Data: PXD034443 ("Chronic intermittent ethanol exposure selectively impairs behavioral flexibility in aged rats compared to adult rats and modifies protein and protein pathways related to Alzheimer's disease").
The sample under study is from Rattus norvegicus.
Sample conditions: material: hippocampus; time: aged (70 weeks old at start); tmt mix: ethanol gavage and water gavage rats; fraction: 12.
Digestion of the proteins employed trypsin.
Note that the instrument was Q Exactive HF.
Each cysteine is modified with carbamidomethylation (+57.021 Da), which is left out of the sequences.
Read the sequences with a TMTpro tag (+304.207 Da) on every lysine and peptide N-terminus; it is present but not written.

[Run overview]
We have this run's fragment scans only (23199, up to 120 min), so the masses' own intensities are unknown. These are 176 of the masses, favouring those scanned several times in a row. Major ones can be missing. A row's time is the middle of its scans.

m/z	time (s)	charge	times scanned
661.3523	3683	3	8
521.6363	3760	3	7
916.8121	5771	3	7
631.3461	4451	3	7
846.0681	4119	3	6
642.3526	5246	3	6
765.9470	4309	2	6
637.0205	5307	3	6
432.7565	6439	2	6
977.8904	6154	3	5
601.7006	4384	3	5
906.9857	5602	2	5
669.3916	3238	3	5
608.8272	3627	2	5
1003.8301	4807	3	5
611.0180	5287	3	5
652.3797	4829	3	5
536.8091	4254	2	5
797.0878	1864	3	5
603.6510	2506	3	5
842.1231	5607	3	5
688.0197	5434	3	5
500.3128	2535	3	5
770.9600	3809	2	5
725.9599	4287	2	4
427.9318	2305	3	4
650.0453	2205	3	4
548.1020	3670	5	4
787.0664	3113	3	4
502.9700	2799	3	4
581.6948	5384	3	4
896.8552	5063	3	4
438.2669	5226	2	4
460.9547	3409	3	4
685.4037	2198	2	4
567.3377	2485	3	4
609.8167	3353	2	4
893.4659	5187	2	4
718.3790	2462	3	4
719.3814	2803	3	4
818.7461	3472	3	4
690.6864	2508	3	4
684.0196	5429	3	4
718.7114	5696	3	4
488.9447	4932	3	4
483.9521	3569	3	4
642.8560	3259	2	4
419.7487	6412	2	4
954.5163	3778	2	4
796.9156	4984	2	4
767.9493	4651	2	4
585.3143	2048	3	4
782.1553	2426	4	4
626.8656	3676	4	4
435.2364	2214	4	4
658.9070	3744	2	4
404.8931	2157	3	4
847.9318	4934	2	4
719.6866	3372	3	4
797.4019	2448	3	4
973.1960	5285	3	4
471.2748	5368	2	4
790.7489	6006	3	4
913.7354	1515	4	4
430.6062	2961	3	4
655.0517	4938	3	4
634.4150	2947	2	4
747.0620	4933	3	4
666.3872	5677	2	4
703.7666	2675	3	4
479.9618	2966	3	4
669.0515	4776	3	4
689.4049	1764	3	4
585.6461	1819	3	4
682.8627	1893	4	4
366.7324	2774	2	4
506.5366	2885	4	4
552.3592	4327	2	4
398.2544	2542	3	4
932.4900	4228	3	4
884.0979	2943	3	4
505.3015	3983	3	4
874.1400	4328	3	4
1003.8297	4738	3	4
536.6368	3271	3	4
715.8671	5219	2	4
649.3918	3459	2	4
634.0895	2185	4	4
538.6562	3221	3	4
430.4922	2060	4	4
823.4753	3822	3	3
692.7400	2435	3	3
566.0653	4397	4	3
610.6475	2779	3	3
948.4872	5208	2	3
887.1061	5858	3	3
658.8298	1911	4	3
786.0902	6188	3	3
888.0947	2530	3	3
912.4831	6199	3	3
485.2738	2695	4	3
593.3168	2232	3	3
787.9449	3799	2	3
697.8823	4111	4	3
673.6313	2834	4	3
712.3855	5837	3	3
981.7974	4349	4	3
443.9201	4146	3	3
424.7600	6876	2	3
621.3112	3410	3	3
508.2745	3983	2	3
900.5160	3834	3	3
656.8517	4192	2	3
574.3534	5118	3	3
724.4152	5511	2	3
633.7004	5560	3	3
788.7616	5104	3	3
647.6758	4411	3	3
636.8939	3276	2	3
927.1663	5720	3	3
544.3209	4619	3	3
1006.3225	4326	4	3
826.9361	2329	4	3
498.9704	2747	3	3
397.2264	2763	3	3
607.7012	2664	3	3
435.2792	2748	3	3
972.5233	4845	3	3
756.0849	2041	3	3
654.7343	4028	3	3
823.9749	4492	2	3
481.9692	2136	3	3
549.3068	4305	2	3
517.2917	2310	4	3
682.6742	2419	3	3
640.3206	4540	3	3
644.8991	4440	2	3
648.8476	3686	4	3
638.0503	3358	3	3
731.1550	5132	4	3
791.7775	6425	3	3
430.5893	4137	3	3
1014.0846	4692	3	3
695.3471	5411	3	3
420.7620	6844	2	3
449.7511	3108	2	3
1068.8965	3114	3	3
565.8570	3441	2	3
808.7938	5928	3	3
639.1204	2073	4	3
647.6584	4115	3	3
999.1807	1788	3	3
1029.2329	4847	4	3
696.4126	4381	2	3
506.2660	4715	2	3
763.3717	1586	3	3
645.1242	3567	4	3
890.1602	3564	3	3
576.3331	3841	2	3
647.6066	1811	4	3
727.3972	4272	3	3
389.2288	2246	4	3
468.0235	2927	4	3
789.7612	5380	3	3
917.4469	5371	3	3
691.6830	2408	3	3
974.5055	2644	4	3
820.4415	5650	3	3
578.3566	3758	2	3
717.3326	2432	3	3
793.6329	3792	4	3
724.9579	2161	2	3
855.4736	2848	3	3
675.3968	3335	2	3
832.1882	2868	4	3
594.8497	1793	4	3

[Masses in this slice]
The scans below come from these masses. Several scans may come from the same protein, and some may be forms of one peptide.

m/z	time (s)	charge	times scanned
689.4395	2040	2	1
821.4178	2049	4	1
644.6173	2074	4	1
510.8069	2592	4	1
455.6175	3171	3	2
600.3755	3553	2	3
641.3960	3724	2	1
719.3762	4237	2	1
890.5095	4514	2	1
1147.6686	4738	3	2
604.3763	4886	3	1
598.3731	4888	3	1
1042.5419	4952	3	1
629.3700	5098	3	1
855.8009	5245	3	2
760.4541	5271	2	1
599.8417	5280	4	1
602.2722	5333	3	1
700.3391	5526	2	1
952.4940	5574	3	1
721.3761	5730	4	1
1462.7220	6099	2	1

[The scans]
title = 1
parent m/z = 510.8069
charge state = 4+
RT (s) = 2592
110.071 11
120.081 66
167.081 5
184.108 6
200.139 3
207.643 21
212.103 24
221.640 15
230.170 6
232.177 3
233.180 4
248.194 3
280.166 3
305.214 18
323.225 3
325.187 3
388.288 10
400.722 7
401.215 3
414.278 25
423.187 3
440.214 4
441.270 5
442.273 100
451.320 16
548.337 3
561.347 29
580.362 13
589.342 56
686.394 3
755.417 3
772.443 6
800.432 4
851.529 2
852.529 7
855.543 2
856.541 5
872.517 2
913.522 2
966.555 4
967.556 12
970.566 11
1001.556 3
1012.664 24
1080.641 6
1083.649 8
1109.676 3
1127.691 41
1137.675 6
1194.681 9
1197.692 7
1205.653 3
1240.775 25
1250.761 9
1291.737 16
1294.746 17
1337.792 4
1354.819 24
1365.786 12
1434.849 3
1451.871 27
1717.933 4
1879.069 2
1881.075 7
Fragment annotation: 451.32 [y1 +K] | 580.36 [y2 +E] | 1012.66 [y3 +K] | 1127.69 [y4 +D] | 1240.78 [y5 +I] | 1354.82 [y6 +N] | 1451.87 [y7 +P] | 442.27 [b1 +H] | 221.64 [b1^2] | 589.34 [b2 +F] | 686.39 [b3 +P] | 800.43 [b4 +N] | 400.72 [b4^2] | 913.52 [b5 +I] | 1109.68 [y4-H2O] | 1337.79 [y6-NH3] | 1434.85 [y7-NH3] | 414.28 [a1] | 561.35 [a2] | 772.44 [a4] | 184.11 [PN-CO internal] | 212.10 [PN internal] | 325.19 [PNI internal] | 440.21 [PNID internal] | 548.34 [DK internal] | 872.52 [PNIDK internal] | 1001.56 [PNIDKE internal] | 110.07 [immonium H] | 120.08 [immonium F] | 305.21 [tag ion]
Best candidate: HFPNIDKEK
Conf.: near certain, 99%
Could also be: -
Source protein: Cytoplasmic dynein 1 heavy chain 1 (Dync1h1, P38650)

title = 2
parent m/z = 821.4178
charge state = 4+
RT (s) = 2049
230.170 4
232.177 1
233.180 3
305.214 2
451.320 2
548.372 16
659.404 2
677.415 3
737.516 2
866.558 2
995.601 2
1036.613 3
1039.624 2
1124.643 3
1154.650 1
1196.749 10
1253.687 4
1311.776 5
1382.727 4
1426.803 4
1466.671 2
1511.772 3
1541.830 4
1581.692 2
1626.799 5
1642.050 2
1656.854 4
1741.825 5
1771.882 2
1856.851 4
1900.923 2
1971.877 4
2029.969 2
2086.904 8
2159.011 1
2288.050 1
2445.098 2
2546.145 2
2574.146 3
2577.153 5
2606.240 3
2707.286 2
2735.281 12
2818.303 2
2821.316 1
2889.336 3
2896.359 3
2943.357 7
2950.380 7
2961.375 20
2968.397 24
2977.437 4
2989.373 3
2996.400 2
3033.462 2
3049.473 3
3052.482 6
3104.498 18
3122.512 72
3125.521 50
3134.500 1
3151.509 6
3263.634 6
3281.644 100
Fragment annotation: 451.32 [y1 +K] | 548.37 [y2 +P] | 677.42 [y3 +E] | 1196.75 [y5 +SK] | 1311.78 [y6 +D] | 1426.80 [y7 +D] | 1541.83 [y8 +D] | 1656.85 [y9 +D] | 1771.88 [y10 +D] | 1900.92 [y11 +E] | 2029.97 [y12 +E] | 2159.01 [y13 +E] | 2288.05 [y14 +E] | 2546.15 [y16 +EE] | 737.52 [b1 +K] | 866.56 [b2 +E] | 995.60 [b3 +E] | 1124.64 [b4 +E] | 1253.69 [b5 +E] | 1382.73 [b6 +E] | 1511.77 [b7 +E] | 1626.80 [b8 +D] | 1741.83 [b9 +D] | 1856.85 [b10 +D] | 1971.88 [b11 +D] | 2086.90 [b12 +D] | 2606.24 [b14 +SK] | 2735.28 [b15 +E] | 659.40 [y3-H2O] | 2707.29 [a15] | 305.21 [tag ion]
Best candidate: KEEEEEEDDDDDSKEPK
Conf.: near certain, 99%
Could also be: -
Source protein: Chromodomain-helicase-DNA-binding protein 4 (Chd4, E9PU01)

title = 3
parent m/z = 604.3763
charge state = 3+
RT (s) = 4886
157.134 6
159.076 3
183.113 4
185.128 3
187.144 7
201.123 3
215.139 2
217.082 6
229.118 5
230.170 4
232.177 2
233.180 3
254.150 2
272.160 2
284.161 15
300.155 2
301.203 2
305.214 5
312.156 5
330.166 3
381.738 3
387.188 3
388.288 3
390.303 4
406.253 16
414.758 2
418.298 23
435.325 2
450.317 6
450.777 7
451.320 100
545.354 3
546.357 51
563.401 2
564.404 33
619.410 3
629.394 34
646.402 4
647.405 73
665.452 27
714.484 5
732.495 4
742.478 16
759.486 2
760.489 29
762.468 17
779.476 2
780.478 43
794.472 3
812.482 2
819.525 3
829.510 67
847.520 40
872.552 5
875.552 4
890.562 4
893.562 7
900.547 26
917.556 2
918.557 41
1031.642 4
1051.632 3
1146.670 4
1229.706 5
Fragment annotation: 451.32 [y1 +K] | 564.40 [y2 +I] | 665.45 [y3 +T] | 780.48 [y4 +D] | 893.56 [y5 +I] | 1051.63 [y7 +SA] | 418.30 [b1 +I] | 546.36 [b2 +Q] | 647.41 [b3 +T] | 760.49 [b4 +L] | 847.52 [b5 +S] | 918.56 [b6 +A] | 1031.64 [b7 +I] | 1146.67 [b8 +D] | 762.47 [y4-H2O] | 381.74 [y4-H2O^2] | 875.55 [y5-H2O] | 629.39 [b3-H2O] | 742.48 [b4-H2O] | 829.51 [b5-H2O] | 900.55 [b6-H2O] | 1229.71 [b9-H2O] | 390.30 [a1] | 619.41 [a3] | 732.50 [a4] | 819.53 [a5] | 890.56 [a6] | 157.13 [AI-CO internal] | 159.08 [SA internal] | 183.11 [LS-H2O internal] | 185.13 [AI internal] | 187.14 [TL-CO internal] | 201.12 [LS internal] | 215.14 [TL internal] | 217.08 [DT internal] | 229.12 [ID internal] | 254.15 [LSA-H2O internal] | 272.16 [LSA internal] | 300.16 [AID internal] | 312.16 [IDT-H2O internal] | 330.17 [IDT internal] | 387.19 [SAID internal] | 305.21 [tag ion]
Best candidate: IQTLSAIDTIK
Conf.: near certain, 99%
Could also be: -
Source protein: Galectin (Lgalsl, B4F7A3)

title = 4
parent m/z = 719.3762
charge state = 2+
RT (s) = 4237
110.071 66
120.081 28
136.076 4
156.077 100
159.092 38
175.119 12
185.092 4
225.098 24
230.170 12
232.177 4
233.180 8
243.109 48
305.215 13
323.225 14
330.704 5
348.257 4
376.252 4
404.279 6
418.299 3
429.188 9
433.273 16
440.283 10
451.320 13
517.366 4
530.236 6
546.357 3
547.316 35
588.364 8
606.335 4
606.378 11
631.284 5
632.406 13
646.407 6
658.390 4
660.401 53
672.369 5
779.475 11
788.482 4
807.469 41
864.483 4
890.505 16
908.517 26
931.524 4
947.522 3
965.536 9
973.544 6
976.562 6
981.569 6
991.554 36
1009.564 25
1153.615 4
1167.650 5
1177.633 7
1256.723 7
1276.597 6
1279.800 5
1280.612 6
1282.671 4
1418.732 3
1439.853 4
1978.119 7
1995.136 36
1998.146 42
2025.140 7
Fragment annotation: 156.08 [y1 +H] | 243.11 [y2 +S] | 429.19 [y3 +W] | 530.24 [y4 +T] | 631.28 [y5 +T] | 433.27 [b1 +Q] | 547.32 [b2 +N] | 660.40 [b3 +L] | 807.47 [b4 +F] | 908.52 [b5 +T] | 1009.56 [b6 +T] | 1282.67 [b8 +WS] | 225.10 [y2-H2O] | 890.51 [b5-H2O] | 991.55 [b6-H2O] | 1177.63 [b7-H2O] | 632.41 [a3] | 779.48 [a4] | 981.57 [a6] | 110.07 [immonium H] | 120.08 [immonium F] | 159.09 [immonium W] | 305.22 [tag ion]
Best candidate: QNLFTTWSH
Conf.: near certain, 99%
Could also be: -
Source protein: Cytoplasmic dynein 1 heavy chain 1 (Dync1h1, P38650)

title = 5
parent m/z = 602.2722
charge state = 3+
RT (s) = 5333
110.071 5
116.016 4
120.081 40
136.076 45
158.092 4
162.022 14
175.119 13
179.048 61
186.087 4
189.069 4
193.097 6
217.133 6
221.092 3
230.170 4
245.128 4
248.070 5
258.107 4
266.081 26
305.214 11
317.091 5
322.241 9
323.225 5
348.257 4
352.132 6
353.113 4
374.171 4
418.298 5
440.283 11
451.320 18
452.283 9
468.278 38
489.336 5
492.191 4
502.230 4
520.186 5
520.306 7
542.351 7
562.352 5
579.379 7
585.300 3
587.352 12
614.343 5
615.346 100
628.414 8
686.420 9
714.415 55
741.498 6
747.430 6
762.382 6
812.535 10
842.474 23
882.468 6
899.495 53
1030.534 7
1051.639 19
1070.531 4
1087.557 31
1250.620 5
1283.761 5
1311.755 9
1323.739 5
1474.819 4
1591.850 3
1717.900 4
Fragment annotation: 179.05 [y1 +C] | 266.08 [y2 +S] | 353.11 [y3 +S] | 468.28 [b1 +Y] | 615.35 [b2 +F] | 714.42 [b3 +V] | 842.47 [b4 +Q] | 899.50 [b5 +G] | 1030.53 [b6 +M] | 1087.56 [b7 +G] | 1250.62 [b8 +Y] | 248.07 [y2-H2O] | 882.47 [b5-NH3] | 1070.53 [b7-NH3] | 440.28 [a1] | 587.35 [a2] | 686.42 [a3] | 158.09 [QG-CO internal] | 186.09 [QG internal] | 189.07 [GM internal] | 193.10 [GY-CO internal] | 221.09 [GY internal] | 352.13 [MGY internal] | 120.08 [immonium F] | 136.08 [immonium Y] | 305.21 [tag ion]
Best candidate: YFVQGMGYMASSC
Conf.: near certain, 99%
Could also be: -
Source protein: Protein NDRG2 (Ndrg2, Q8VBU2)

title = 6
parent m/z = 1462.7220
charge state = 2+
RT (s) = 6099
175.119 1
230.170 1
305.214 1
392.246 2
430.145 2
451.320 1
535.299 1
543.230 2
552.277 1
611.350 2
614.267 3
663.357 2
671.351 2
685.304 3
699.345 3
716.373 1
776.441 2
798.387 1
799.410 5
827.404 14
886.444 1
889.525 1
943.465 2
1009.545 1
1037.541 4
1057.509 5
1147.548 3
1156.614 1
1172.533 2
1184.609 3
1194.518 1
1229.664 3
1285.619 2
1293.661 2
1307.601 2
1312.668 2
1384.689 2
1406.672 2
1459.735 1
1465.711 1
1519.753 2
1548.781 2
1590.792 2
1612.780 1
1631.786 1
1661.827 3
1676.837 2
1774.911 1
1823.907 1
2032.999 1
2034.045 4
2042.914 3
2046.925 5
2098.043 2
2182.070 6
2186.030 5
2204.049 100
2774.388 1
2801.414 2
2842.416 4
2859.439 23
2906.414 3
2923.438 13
Fragment annotation: 175.12 [y1 +R] | 535.30 [y4 +NFV] | 663.36 [y5 +Q] | 776.44 [y6 +I] | 889.53 [y7 +I] | 1293.66 [y10 +M(ox)QE] | 1465.71 [y12 +GD] | 1612.78 [y13 +F] | 2098.04 [y17] | 392.25 [b1 +S] | 552.28 [b2 +C] | 699.35 [b3 +F] | 827.40 [b4 +Q] | 1037.54 [b6 +PL] | 1184.61 [b7 +F] | 1312.67 [b8 +Q] | 1459.74 [b9 +F] | 1631.79 [b11 +GD] | 1229.66 [y10-CH4SO] | 1548.78 [y13-CH4SO] | 798.39 [y13-NH3^2] | 1676.84 [y14-CH4SO] | 1823.91 [y15-CH4SO] | 2034.05 [y17-CH4SO] | 671.35 [a3] | 799.41 [a4] | 1009.55 [a6] | 1156.61 [a7] | 305.21 [tag ion]
Best candidate: SCFQPLFQFGDM(ox)QEIIQNFVR
Conf.: near certain, 99%
Could also be: -
Source protein: Protein NDRG2 (Ndrg2, Q8VBU2)

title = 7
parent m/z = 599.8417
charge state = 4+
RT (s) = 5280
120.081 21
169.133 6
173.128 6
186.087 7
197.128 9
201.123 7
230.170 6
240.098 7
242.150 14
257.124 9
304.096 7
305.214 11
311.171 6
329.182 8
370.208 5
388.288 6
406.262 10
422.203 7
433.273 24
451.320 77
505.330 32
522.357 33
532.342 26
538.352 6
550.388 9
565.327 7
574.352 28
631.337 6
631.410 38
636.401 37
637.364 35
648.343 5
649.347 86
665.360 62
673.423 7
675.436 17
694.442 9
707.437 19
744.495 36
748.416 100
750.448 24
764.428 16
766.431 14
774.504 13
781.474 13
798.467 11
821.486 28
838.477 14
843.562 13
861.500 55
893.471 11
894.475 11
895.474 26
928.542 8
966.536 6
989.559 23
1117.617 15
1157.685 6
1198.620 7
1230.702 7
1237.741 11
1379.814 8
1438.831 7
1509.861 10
Fragment annotation: 451.32 [y1 +K] | 522.36 [y2 +A] | 636.40 [y3 +N] | 707.44 [y4 +A] | 838.48 [y5 +M] | 966.54 [y6 +Q] | 433.27 [b1 +Q] | 649.35 [b3 +TD] | 748.42 [b4 +V] | 861.50 [b5 +L] | 989.56 [b6 +Q] | 1117.62 [b7 +Q] | 1230.70 [b8 +L] | 505.33 [y2-NH3] | 631.34 [b3-H2O] | 173.13 [LS-CO internal] | 186.09 [AN internal] | 201.12 [LS internal] | 242.15 [LQ internal] | 257.12 [QQ internal] | 311.17 [QLS-H2O internal] | 329.18 [QLS internal] | 370.21 [LQQ internal] | 305.21 [tag ion]
Best candidate: QTDVLQQLSIQMANAK
Conf.: near certain, 99%
Could also be: -
Source protein: Cytoplasmic dynein 1 heavy chain 1 (Dync1h1, P38650)

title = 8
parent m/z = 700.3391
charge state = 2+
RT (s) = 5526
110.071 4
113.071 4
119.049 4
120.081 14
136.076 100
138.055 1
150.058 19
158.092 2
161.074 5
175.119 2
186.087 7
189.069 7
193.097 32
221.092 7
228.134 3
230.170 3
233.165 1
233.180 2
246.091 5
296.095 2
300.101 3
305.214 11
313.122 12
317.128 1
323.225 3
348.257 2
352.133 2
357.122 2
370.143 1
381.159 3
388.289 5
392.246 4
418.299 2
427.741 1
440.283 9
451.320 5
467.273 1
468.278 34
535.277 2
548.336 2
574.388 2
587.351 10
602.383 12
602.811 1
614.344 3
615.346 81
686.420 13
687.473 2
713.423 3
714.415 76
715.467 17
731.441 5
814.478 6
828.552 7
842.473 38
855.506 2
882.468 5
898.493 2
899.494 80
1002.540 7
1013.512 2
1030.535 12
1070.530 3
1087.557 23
Compared with scan 5, the neutral mass is about 405.13 Da lighter. The peaks in common include that scan's b1, b2, b3, b4, b5, b6 and b7.
Fragment annotation: 150.06 [y1 +M] | 313.12 [y2 +Y] | 370.14 [y3 +G] | 468.28 [b1 +Y] | 615.35 [b2 +F] | 714.42 [b3 +V] | 842.47 [b4 +Q] | 899.49 [b5 +G] | 1030.54 [b6 +M] | 1087.56 [b7 +G] | 352.13 [y3-H2O] | 882.47 [b5-NH3] | 1013.51 [b6-NH3] | 1070.53 [b7-NH3] | 440.28 [a1] | 587.35 [a2] | 686.42 [a3] | 814.48 [a4] | 1002.54 [a6] | 158.09 [QG-CO internal] | 161.07 [GM-CO internal] | 186.09 [QG internal] | 189.07 [GM internal] | 193.10 [GY-CO internal] | 221.09 [GY internal] | 228.13 [VQ internal] | 246.09 [GMG internal] | 317.13 [QGM internal] | 120.08 [immonium F] | 136.08 [immonium Y] | 305.21 [tag ion]
Best candidate: YFVQGMGYM
Conf.: near certain, 99%
Could also be: -
Source protein: Protein NDRG2 (Ndrg2, Q8VBU2) (or a close relative)

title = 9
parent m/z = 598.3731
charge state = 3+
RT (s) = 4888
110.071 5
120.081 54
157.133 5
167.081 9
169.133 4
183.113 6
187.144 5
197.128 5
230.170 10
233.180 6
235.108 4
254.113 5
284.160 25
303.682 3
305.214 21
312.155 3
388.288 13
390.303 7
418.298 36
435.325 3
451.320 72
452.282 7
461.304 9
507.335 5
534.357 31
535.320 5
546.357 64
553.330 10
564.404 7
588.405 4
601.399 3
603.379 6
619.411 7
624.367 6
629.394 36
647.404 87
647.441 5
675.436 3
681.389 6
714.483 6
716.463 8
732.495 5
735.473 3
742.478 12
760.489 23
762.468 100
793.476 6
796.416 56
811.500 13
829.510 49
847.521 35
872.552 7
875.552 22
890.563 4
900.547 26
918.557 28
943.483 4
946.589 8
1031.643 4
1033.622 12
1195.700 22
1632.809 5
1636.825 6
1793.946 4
Against scan 3, this peptide measures about 18.01 Da lighter. Shared peaks include that scan's b2, b3, b4, b5, b6, b7, y1 and y2. Moved by the same mass: scan 3's y3 to 647.44, y4 to 762.47, y5 to 875.55, y7 to 1033.62.
Fragment annotation: 451.32 [y1 +K] | 564.40 [y2 +I] | 647.44 [y3 +T(-h2o)] | 762.47 [y4 +D] | 875.55 [y5 +I] | 946.59 [y6 +A] | 1033.62 [y7 +S] | 418.30 [b1 +I] | 546.36 [b2 +Q] | 647.40 [b3 +T] | 760.49 [b4 +L] | 847.52 [b5 +S] | 918.56 [b6 +A] | 1031.64 [b7 +I] | 629.39 [b3-H2O] | 742.48 [b4-H2O] | 829.51 [b5-H2O] | 900.55 [b6-H2O] | 390.30 [a1] | 619.41 [a3] | 732.50 [a4] | 890.56 [a6] | 169.13 [T(-h2o)I-CO internal] | 197.13 [T(-h2o)I internal] | 312.16 [IDT(-h2o) internal] | 305.21 [tag ion]
Best candidate: IQTLSAIDT(-h2o)IK
Conf.: likely, 80%
Could also be: IQTLSAID(-h2o)TIK, long shot, 10%
Same sequence; the site is what is uncertain.
Source protein: Galectin (Lgalsl, B4F7A3)

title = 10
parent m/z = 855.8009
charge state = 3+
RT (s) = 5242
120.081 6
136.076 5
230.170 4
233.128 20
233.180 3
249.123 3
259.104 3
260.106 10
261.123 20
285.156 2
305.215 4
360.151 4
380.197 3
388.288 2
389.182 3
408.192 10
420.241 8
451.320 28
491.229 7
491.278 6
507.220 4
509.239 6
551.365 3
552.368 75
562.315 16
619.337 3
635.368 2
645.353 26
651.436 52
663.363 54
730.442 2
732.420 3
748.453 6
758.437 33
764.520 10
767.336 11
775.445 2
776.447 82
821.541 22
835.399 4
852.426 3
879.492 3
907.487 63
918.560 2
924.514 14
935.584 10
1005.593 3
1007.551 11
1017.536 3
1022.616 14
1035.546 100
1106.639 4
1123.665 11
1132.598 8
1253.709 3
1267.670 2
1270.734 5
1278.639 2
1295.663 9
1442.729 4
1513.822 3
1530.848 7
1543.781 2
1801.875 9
Fragment annotation: 451.32 [y1 +K] | 552.37 [y2 +T] | 651.44 [y3 +V] | 764.52 [y4 +L] | 821.54 [y5 +G] | 935.58 [y6 +N] | 1022.62 [y7 +S] | 1123.67 [y8 +T] | 1270.73 [y9 +F] | 1530.85 [y11 +PY] | 420.24 [b1 +D] | 491.28 [b2 +A] | 562.32 [b3 +A] | 663.36 [b4 +T] | 776.45 [b5 +I] | 907.49 [b6 +M] | 1035.55 [b7 +Q] | 1132.60 [b8 +P] | 1295.66 [b9 +Y] | 1442.73 [b10 +F] | 1543.78 [b11 +T] | 1801.88 [b14 +SNG] | 918.56 [y6-NH3] | 1005.59 [y7-NH3] | 1106.64 [y8-NH3] | 1253.71 [y9-NH3] | 1513.82 [y11-NH3] | 645.35 [b4-H2O] | 758.44 [b5-H2O] | 1017.54 [b7-H2O] | 1278.64 [b9-NH3] | 635.37 [a4] | 748.45 [a5] | 879.49 [a6] | 1007.55 [a7] | 1267.67 [a9] | 233.13 [PY-CO internal] | 249.12 [FT internal] | 259.10 [SNG internal] | 260.11 [MQ internal] | 261.12 [PY internal] | 285.16 [NGL internal] | 360.15 [TSNG internal] | 389.18 [QPY internal] | 408.19 [PYF internal] | 509.24 [PYFT internal] | 120.08 [immonium F] | 136.08 [immonium Y] | 305.22 [tag ion]
Best candidate: DAATIMQPYFTSNGLVTK
Conf.: near certain, 99%
Could also be: -
Source protein: Cytoplasmic dynein 1 heavy chain 1 (Dync1h1, P38650)

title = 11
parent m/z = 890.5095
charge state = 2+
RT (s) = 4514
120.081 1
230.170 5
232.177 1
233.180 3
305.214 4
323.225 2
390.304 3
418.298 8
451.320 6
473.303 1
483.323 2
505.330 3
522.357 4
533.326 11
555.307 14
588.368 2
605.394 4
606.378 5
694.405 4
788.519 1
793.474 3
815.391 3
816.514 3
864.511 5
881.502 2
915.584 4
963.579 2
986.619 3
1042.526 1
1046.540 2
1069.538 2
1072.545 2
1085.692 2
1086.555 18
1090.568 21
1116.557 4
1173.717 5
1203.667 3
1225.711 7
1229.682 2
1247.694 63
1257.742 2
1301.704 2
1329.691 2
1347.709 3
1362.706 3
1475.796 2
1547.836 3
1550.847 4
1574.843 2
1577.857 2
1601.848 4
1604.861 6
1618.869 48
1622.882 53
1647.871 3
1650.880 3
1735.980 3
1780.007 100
Fragment annotation: 451.32 [y1 +K] | 1225.71 [y8] | 418.30 [b1 +L] | 555.31 [b2 +D(na)] | 1069.54 [b7] | 1329.69 [b9 +FL] | 390.30 [a1] | 1301.70 [a9] | 881.50 [p-H2O^2] | 1780.01 [p] | 120.08 [immonium F] | 305.21 [tag ion]
Best candidate: LDPTQTSFLK plus a sodium ion in place of a proton (+21.982 Da), site not determined
Conf.: toss-up, 40%
Could also be: -
Source protein: Protein NDRG2 (Ndrg2, Q8VBU2), if the peptide is right

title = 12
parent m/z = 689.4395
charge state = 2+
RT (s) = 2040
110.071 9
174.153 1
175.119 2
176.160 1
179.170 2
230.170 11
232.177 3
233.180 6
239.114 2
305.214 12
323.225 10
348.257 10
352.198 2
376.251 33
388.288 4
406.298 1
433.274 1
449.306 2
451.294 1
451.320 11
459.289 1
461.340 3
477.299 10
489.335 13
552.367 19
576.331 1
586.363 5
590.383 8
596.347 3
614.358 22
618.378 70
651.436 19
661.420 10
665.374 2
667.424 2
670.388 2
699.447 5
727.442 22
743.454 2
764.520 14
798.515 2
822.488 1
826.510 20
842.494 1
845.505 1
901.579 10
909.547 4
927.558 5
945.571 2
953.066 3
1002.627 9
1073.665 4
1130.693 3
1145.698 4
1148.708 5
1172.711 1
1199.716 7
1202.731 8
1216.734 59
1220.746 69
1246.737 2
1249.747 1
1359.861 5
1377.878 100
Fragment annotation: 451.32 [y1 +K] | 552.37 [y2 +T] | 651.44 [y3 +V] | 764.52 [y4 +L] | 901.58 [y5 +H] | 451.29 [y5^2] | 1002.63 [y6 +T] | 376.25 [b1 +A] | 477.30 [b2 +T] | 614.36 [b3 +H] | 727.44 [b4 +L] | 826.51 [b5 +V] | 927.56 [b6 +T] | 459.29 [b2-H2O] | 596.35 [b3-H2O] | 909.55 [b6-H2O] | 348.26 [a1] | 449.31 [a2] | 586.36 [a3] | 699.45 [a4] | 798.52 [a5] | 1377.88 [p] | 352.20 [THL internal] | 110.07 [immonium H] | 305.21 [tag ion]
Best candidate: ATHLVTK
Conf.: near certain, 99%
Could also be: -
Source protein: Serine/threonine-protein kinase SIK3 (Sik3, M0RD40)

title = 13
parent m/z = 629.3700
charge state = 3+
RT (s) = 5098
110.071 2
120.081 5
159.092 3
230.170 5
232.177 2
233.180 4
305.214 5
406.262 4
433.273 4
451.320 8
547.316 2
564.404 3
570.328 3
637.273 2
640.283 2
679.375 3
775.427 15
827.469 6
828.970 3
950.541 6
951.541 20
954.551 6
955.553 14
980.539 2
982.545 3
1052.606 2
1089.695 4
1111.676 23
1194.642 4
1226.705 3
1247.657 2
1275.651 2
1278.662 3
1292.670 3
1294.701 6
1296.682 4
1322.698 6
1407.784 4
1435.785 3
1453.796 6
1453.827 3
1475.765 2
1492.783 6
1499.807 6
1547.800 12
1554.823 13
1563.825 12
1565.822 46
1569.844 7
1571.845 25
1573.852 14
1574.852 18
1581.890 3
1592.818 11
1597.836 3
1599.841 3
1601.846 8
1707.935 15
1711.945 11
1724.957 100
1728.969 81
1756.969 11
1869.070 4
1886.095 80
Fragment annotation: 451.32 [y1 +K] | 564.40 [y2 +L] | 1089.70 [y7] | 1226.71 [y8 +D(na)] | 1453.83 [y10 +NL] | 433.27 [b1 +Q] | 547.32 [b2 +N] | 1194.64 [b8] | 1322.70 [b9 +Q] | 1435.79 [b10 +L] | 1294.70 [a9] | 1407.78 [a10] | 1886.10 [p] | 305.21 [tag ion]
Best candidate: QNLDGLLNQLK with a sodium ion in place of a proton (+21.982 Da) (unlocalised)
Conf.: toss-up, 40%
Could also be: -
Source protein: Cytoplasmic dynein 1 heavy chain 1 (Dync1h1, P38650), if the peptide is right

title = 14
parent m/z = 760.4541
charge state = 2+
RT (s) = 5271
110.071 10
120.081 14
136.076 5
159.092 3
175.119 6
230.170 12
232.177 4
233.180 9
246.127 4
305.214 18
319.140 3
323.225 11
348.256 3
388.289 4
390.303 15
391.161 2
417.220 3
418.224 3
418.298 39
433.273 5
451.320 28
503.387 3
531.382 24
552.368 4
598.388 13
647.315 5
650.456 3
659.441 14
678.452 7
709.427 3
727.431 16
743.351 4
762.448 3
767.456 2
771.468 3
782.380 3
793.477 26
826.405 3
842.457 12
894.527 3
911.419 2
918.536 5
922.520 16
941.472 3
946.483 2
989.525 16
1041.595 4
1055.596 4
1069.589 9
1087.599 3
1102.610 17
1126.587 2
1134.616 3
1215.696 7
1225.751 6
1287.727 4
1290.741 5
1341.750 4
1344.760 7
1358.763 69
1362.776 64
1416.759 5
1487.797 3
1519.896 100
Fragment annotation: 451.32 [y1 +K] | 598.39 [y2 +F] | 727.43 [y3 +E] | 842.46 [y4 +D] | 989.53 [y5 +F] | 1102.61 [y6 +L] | 418.30 [b1 +L] | 531.38 [b2 +L] | 678.45 [b3 +F] | 793.48 [b4 +D] | 922.52 [b5 +E] | 1069.59 [b6 +F] | 709.43 [y3-H2O] | 390.30 [a1] | 503.39 [a2] | 650.46 [a3] | 894.53 [a5] | 1041.60 [a6] | 1519.90 [p] | 120.08 [immonium F] | 305.21 [tag ion]
Best candidate: LLFDEFK
Conf.: near certain, 99%
Could also be: -
Source protein: Pirin (Pir, Q5M827)

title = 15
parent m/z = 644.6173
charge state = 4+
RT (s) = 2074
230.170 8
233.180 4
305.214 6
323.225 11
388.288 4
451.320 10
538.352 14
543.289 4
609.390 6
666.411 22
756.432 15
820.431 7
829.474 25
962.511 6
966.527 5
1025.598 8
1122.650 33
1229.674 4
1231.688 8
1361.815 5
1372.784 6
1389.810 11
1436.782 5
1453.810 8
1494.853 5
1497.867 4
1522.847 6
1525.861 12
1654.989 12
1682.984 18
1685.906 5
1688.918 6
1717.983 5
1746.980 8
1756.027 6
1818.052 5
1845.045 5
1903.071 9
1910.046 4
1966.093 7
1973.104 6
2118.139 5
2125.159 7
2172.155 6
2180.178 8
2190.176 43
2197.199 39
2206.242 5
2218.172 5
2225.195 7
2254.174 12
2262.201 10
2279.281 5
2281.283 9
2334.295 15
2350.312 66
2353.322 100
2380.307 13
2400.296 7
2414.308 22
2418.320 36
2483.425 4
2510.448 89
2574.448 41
Fragment annotation: 451.32 [y1 +K] | 538.35 [y2 +S] | 609.39 [y3 +A] | 666.41 [y4 +G] | 829.47 [y5 +Y] | 1025.60 [y7 +PV] | 1122.65 [y8 +P] | 1756.03 [y11 +NSK] | 820.43 [b4] | 1453.81 [b7 +NSK] | 1746.98 [b10 +PPV] | 1910.05 [b11 +Y] | 756.43 [b4-CH4SO] | 1389.81 [b7-CH4SO] | 1436.78 [b7-NH3] | 1682.98 [b10-CH4SO] | 1903.07 [b12-CH4SO] | 305.21 [tag ion]
Best candidate: M(ox)RPDNSKPPVYGASK
Conf.: very likely, 90%
Could also be: MRP(ox)DNSKPPVYGASK, long shot, 5%
Same sequence; the site is what is uncertain.
Source protein: Fumarylacetoacetase (Fah, P25093)

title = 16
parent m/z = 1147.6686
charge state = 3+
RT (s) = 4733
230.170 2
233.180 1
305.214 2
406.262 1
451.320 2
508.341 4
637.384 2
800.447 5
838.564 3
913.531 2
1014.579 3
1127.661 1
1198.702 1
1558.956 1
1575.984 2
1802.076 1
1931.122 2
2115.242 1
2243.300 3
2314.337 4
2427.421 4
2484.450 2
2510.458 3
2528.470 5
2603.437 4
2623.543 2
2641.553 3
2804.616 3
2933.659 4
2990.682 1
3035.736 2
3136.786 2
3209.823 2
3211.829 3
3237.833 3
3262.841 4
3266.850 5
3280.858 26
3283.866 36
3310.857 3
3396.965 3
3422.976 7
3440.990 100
Fragment annotation: 451.32 [y1 +K] | 508.34 [y2 +G] | 637.38 [y3 +E] | 800.45 [y4 +Y] | 913.53 [y5 +I] | 1014.58 [y6 +T] | 1127.66 [y7 +L] | 1198.70 [y8 +A] | 2603.44 [y21] | 3035.74 [y22 +K] | 406.26 [b1 +T] | 838.56 [b2 +K] | 1575.98 [b9] | 1802.08 [b11 +PE] | 1931.12 [b12 +E] | 2115.24 [b14 +AL] | 2243.30 [b15 +Q] | 2314.34 [b16 +A] | 2427.42 [b17 +L] | 2528.47 [b18 +T] | 2641.55 [b19 +I] | 2804.62 [b20 +Y] | 2933.66 [b21 +E] | 2990.68 [b22 +G] | 1558.96 [b9-NH3] | 2510.46 [b18-H2O] | 2623.54 [b19-H2O] | 3440.99 [p] | 305.21 [tag ion]
Best candidate: TKPVTGNLRPEEALQALTIYEGK
Conf.: near certain, 99%
Could also be: -
Source protein: Cytoplasmic dynein 1 heavy chain 1 (Dync1h1, P38650)

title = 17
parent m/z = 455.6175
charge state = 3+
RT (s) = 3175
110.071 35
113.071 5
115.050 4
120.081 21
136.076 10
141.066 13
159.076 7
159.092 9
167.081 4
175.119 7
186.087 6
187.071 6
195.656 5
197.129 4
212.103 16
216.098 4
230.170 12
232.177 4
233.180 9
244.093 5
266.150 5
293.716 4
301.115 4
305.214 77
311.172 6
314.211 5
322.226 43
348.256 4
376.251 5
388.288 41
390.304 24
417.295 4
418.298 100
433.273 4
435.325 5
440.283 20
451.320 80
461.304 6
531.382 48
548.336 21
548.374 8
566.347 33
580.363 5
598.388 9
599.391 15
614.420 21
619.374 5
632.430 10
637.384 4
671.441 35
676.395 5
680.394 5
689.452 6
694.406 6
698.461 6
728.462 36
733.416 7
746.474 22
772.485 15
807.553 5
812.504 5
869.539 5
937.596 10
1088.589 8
Fragment annotation: 451.32 [y1 +K] | 566.35 [y2 +D] | 680.39 [y4 +GG] | 418.30 [b1 +L] | 614.42 [b3 +PV] | 548.34 [y2-H2O] | 733.42 [y5-H2O] | 390.30 [a1] | 186.09 [AGG internal] | 301.12 [AGGD internal] | 305.21 [tag ion]
Best candidate: LPVAGGDK
Conf.: near certain, 98%
Could also be: -
Source protein: Cyclin-T1 (Ccnt1, A0ABK0LWR1)

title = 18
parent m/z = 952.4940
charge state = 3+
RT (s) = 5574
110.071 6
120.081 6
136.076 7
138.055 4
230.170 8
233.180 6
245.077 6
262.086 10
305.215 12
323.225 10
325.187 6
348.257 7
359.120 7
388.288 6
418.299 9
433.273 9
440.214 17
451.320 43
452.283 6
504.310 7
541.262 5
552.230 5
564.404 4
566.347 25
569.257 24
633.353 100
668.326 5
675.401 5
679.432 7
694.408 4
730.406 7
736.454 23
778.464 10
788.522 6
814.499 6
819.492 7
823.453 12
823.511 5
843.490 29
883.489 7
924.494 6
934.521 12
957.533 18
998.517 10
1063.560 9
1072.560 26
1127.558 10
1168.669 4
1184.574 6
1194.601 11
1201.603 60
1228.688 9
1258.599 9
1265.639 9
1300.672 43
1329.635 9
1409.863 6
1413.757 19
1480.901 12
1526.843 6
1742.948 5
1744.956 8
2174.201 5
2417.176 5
Fragment annotation: 451.32 [y1 +K] | 566.35 [y2 +D] | 679.43 [y3 +L] | 736.45 [y4 +G] | 883.49 [y5 +M(ox)] | 998.52 [y6 +D] | 1127.56 [y7 +E] | 1258.60 [y8 +M] | 1329.64 [y9 +A] | 433.27 [b1 +Q] | 504.31 [b2 +A] | 633.35 [b3 +E] | 730.41 [b4 +P] | 843.49 [b5 +L] | 957.53 [b6 +N] | 1072.56 [b7 +D] | 1201.60 [b8 +E] | 1300.67 [b9 +V] | 1413.76 [b10 +L] | 1526.84 [b11 +L] | 819.49 [y5-CH4SO] | 934.52 [y6-CH4SO] | 1063.56 [y7-CH4SO] | 1194.60 [y8-CH4SO] | 1265.64 [y9-CH4SO] | 1184.57 [b8-NH3] | 245.08 [DE internal] | 325.19 [PLN internal] | 359.12 [NDE internal] | 440.21 [PLND internal] | 569.26 [PLNDE internal] | 668.33 [PLNDEV internal] | 305.22 [tag ion]
Best candidate: QAEPLNDEVLLAMEDM(ox)GLDK
Conf.: near certain, 99%
Could also be: -
Source protein: Serine/threonine-protein kinase SIK3 (Sik3, M0RD40)

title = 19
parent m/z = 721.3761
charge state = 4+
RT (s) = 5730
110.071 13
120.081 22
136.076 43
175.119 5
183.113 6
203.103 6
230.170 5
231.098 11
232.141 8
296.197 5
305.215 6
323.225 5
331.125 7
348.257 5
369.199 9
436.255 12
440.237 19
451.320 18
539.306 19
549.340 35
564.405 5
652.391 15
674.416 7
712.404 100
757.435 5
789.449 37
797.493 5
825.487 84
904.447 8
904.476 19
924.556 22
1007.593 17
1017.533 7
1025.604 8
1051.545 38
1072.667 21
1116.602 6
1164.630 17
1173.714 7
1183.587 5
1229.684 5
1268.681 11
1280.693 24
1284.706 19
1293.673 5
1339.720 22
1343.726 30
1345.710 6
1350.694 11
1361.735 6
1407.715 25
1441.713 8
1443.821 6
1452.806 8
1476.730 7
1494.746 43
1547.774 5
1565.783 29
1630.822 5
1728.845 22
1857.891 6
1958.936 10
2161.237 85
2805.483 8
Fragment annotation: 175.12 [y1 +R] | 232.14 [y2 +G] | 369.20 [y3 +H] | 440.24 [y4 +A] | 539.31 [y5 +V] | 652.39 [y6 +L] | 789.45 [y7 +H] | 904.48 [y8 +D] | 1051.55 [y9 +F] | 1164.63 [y10 +I] | 1293.67 [y11 +E] | 1350.69 [y12 +G] | 1407.72 [y13 +G] | 1494.75 [y14 +S] | 1565.78 [y15 +A] | 1728.85 [y16 +Y] | 1857.89 [y17 +E] | 1958.94 [y18 +T] | 436.26 [b1 +M] | 549.34 [b2 +I] | 712.40 [b3 +Y] | 825.49 [b4 +L] | 924.56 [b5 +V] | 1025.60 [b6 +T] | 1476.73 [y14-H2O] | 1547.77 [y15-H2O] | 1007.59 [b6-H2O] | 797.49 [a4] | 203.10 [TE-CO internal] | 231.10 [TE internal] | 331.13 [SGGE internal] | 110.07 [immonium H] | 120.08 [immonium F] | 136.08 [immonium Y] | 305.22 [tag ion]
Best candidate: MIYLVTEYASGGEIFDHLVAHGR
Conf.: near certain, 99%
Could also be: -
Source protein: Serine/threonine-protein kinase SIK3 (Sik3, M0RD40)

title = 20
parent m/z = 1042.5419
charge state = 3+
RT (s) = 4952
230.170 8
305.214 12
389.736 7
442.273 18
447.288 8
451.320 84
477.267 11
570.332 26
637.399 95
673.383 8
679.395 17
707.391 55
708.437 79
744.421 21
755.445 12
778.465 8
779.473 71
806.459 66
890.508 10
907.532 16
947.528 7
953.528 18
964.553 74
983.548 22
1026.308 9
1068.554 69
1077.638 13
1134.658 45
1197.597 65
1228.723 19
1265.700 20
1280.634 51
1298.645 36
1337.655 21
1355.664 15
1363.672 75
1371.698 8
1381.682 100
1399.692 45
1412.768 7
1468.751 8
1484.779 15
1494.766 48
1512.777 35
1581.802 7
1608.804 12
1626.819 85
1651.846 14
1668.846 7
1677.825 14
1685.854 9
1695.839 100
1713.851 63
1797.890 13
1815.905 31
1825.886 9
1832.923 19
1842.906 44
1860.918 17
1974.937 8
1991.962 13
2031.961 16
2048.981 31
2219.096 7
Fragment annotation: 451.32 [y1 +K] | 637.40 [y2 +W] | 708.44 [y3 +A] | 779.47 [y4 +A] | 907.53 [y5 +Q] | 964.55 [y6 +G] | 1077.64 [y7 +L] | 1134.66 [y8 +G] | 1265.70 [y9 +M] | 1412.77 [y10 +F] | 442.27 [b1 +H] | 570.33 [b2 +Q] | 707.39 [b3 +H] | 806.46 [b4 +V] | 953.53 [b5 +F] | 477.27 [b5^2] | 1068.55 [b6 +D] | 1197.60 [b7 +E] | 1298.65 [b8 +T] | 1399.69 [b9 +T] | 1512.78 [b10 +L] | 1626.82 [b11 +N] | 1713.85 [b12 +S] | 1860.92 [b13 +F] | 1991.96 [b14 +M] | 2048.98 [b15 +G] | 2219.10 [b17 +LG] | 890.51 [y5-NH3] | 947.53 [y6-NH3] | 1280.63 [b8-H2O] | 1381.68 [b9-H2O] | 1494.77 [b10-H2O] | 1608.80 [b11-H2O] | 1695.84 [b12-H2O] | 1842.91 [b13-H2O] | 1974.94 [b14-NH3] | 2031.96 [b15-NH3] | 679.40 [a3] | 778.47 [a4] | 1371.70 [a9] | 1484.78 [a10] | 1685.85 [a12] | 1832.92 [a13] | 305.21 [tag ion]
Best candidate: HQHVFDETTLNSFMGLGQAAWK
Conf.: near certain, 99%
Could also be: -
Source protein: Fumarylacetoacetase (Fah, P25093)

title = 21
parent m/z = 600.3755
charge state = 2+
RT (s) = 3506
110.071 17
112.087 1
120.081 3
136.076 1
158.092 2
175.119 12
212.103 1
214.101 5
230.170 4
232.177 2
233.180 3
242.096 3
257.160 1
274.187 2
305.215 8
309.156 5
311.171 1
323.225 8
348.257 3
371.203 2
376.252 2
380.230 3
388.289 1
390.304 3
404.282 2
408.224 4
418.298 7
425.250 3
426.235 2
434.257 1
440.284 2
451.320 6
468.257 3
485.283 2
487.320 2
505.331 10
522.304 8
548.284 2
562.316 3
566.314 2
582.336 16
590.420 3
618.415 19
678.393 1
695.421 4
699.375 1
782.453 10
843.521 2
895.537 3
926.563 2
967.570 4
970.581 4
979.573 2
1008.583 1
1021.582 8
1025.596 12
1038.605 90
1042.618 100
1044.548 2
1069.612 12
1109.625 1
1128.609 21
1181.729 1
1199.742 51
Fragment annotation: 175.12 [y1 +R] | 274.19 [y2 +V] | 485.28 [y4 +PN] | 582.34 [y5 +P] | 695.42 [y6 +L] | 782.45 [y7 +S] | 418.30 [b1 +L] | 505.33 [b2 +S] | 618.42 [b3 +L] | 926.56 [b6 +PPN] | 158.09 [y1-NH3] | 257.16 [y2-NH3] | 371.20 [y3-NH3] | 468.26 [y4-NH3] | 678.39 [y6-NH3] | 487.32 [b2-H2O] | 390.30 [a1] | 590.42 [a3] | 1199.74 [p] | 112.09 [immonium R-NH3] | 305.22 [tag ion]
Best candidate: LSLPPNVR
Conf.: near certain, 99%
Could also be: -
Source protein: Cytoplasmic dynein 1 heavy chain 1 (Dync1h1, P38650)

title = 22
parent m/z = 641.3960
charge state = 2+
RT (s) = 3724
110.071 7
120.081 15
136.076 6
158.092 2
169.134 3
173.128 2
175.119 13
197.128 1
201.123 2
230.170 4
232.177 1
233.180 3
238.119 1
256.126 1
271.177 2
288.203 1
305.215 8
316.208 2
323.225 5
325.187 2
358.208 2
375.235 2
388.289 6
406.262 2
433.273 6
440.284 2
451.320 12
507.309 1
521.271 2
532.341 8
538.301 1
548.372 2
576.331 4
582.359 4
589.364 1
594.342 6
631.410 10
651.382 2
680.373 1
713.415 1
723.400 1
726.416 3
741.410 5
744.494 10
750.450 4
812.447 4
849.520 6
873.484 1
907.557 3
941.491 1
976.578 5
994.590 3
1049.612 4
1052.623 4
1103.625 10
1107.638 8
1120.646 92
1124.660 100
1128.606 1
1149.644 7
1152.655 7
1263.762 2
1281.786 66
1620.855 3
Fragment annotation: 175.12 [y1 +R] | 288.20 [y2 +I] | 375.24 [y3 +S] | 538.30 [y4 +Y] | 651.38 [y5 +L] | 750.45 [y6 +V] | 849.52 [y7 +V] | 433.27 [b1 +Q] | 532.34 [b2 +V] | 631.41 [b3 +V] | 744.49 [b4 +L] | 907.56 [b5 +Y] | 994.59 [b6 +S] | 158.09 [y1-NH3] | 271.18 [y2-NH3] | 358.21 [y3-NH3] | 521.27 [y4-NH3] | 976.58 [b6-H2O] | 1281.79 [p] | 136.08 [immonium Y] | 305.22 [tag ion]
Best candidate: QVVLYSIR
Conf.: near certain, 99%
Could also be: -
Source protein: Fam91a1 protein (Fam91a1, B2RYP3)

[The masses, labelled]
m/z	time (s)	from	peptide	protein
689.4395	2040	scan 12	ATHLVTK	Sik3
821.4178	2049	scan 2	KEEEEEEDDDDDSKEPK	Chd4
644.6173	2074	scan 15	M(ox)RPDNSKPPVYGASK (site uncertain)	Fah
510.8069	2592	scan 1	HFPNIDKEK	Dync1h1
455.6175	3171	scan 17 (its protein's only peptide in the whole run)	LPVAGGDK	Ccnt1 (rests on one peptide)
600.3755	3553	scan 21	LSLPPNVR	Dync1h1
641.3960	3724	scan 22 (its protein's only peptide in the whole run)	QVVLYSIR	Fam91a1 (rests on one peptide)
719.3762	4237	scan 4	QNLFTTWSH	Dync1h1
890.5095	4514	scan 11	LDPTQTSFLK + a sodium ion in place of a proton (+21.982 Da) (site open) (only a guess)	Ndrg2, if the peptide is right
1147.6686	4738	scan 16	TKPVTGNLRPEEALQALTIYEGK	Dync1h1
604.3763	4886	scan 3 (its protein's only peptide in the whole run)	IQTLSAIDTIK	Lgalsl (rests on one peptide)
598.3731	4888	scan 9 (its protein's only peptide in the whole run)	IQTLSAIDT(-h2o)IK (site uncertain)	Lgalsl (rests on one peptide)
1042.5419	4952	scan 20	HQHVFDETTLNSFMGLGQAAWK	Fah
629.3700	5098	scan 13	QNLDGLLNQLK + a sodium ion in place of a proton (+21.982 Da) (site open) (only a guess)	Dync1h1, if the peptide is right
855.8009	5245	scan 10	DAATIMQPYFTSNGLVTK	Dync1h1
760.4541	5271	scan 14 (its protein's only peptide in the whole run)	LLFDEFK	Pir (rests on one peptide)
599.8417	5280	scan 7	QTDVLQQLSIQMANAK	Dync1h1
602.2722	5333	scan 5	YFVQGMGYMASSC	Ndrg2
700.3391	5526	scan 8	YFVQGMGYM	Ndrg2 (or a close relative)
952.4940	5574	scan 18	QAEPLNDEVLLAMEDM(ox)GLDK	Sik3
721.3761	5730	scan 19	MIYLVTEYASGGEIFDHLVAHGR	Sik3
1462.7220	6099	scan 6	SCFQPLFQFGDM(ox)QEIIQNFVR	Ndrg2

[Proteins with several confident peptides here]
- Scans 1, 4, 7, 10, 16 and 21: 6 peptides of Cytoplasmic dynein 1 heavy chain 1 (Dync1h1, P38650). These scans cover residues 1262-1284, 1848-1863, 2331-2338, 2416-2433, 2855-2863 and 3524-3532 of its 4644 residues. Scan 13 may belong here too.
- Scans 5, 6 and 8: 3 peptides of Protein NDRG2 (Ndrg2, Q8VBU2). These scans cover residues 77-97 and 309-321 of its 371 residues. 1 of the peptides could also come from a close relative. Scan 11 may belong here too.
- Scans 12, 18 and 19: 3 peptides of Serine/threonine-protein kinase SIK3 (Sik3, M0RD40). These scans cover residues 83-89, 137-159 and 341-360 of its 1369 residues.
- Scans 15 and 20: 2 peptides of Fumarylacetoacetase (Fah, P25093). These scans cover residues 58-79 and 180-194 of its 419 residues.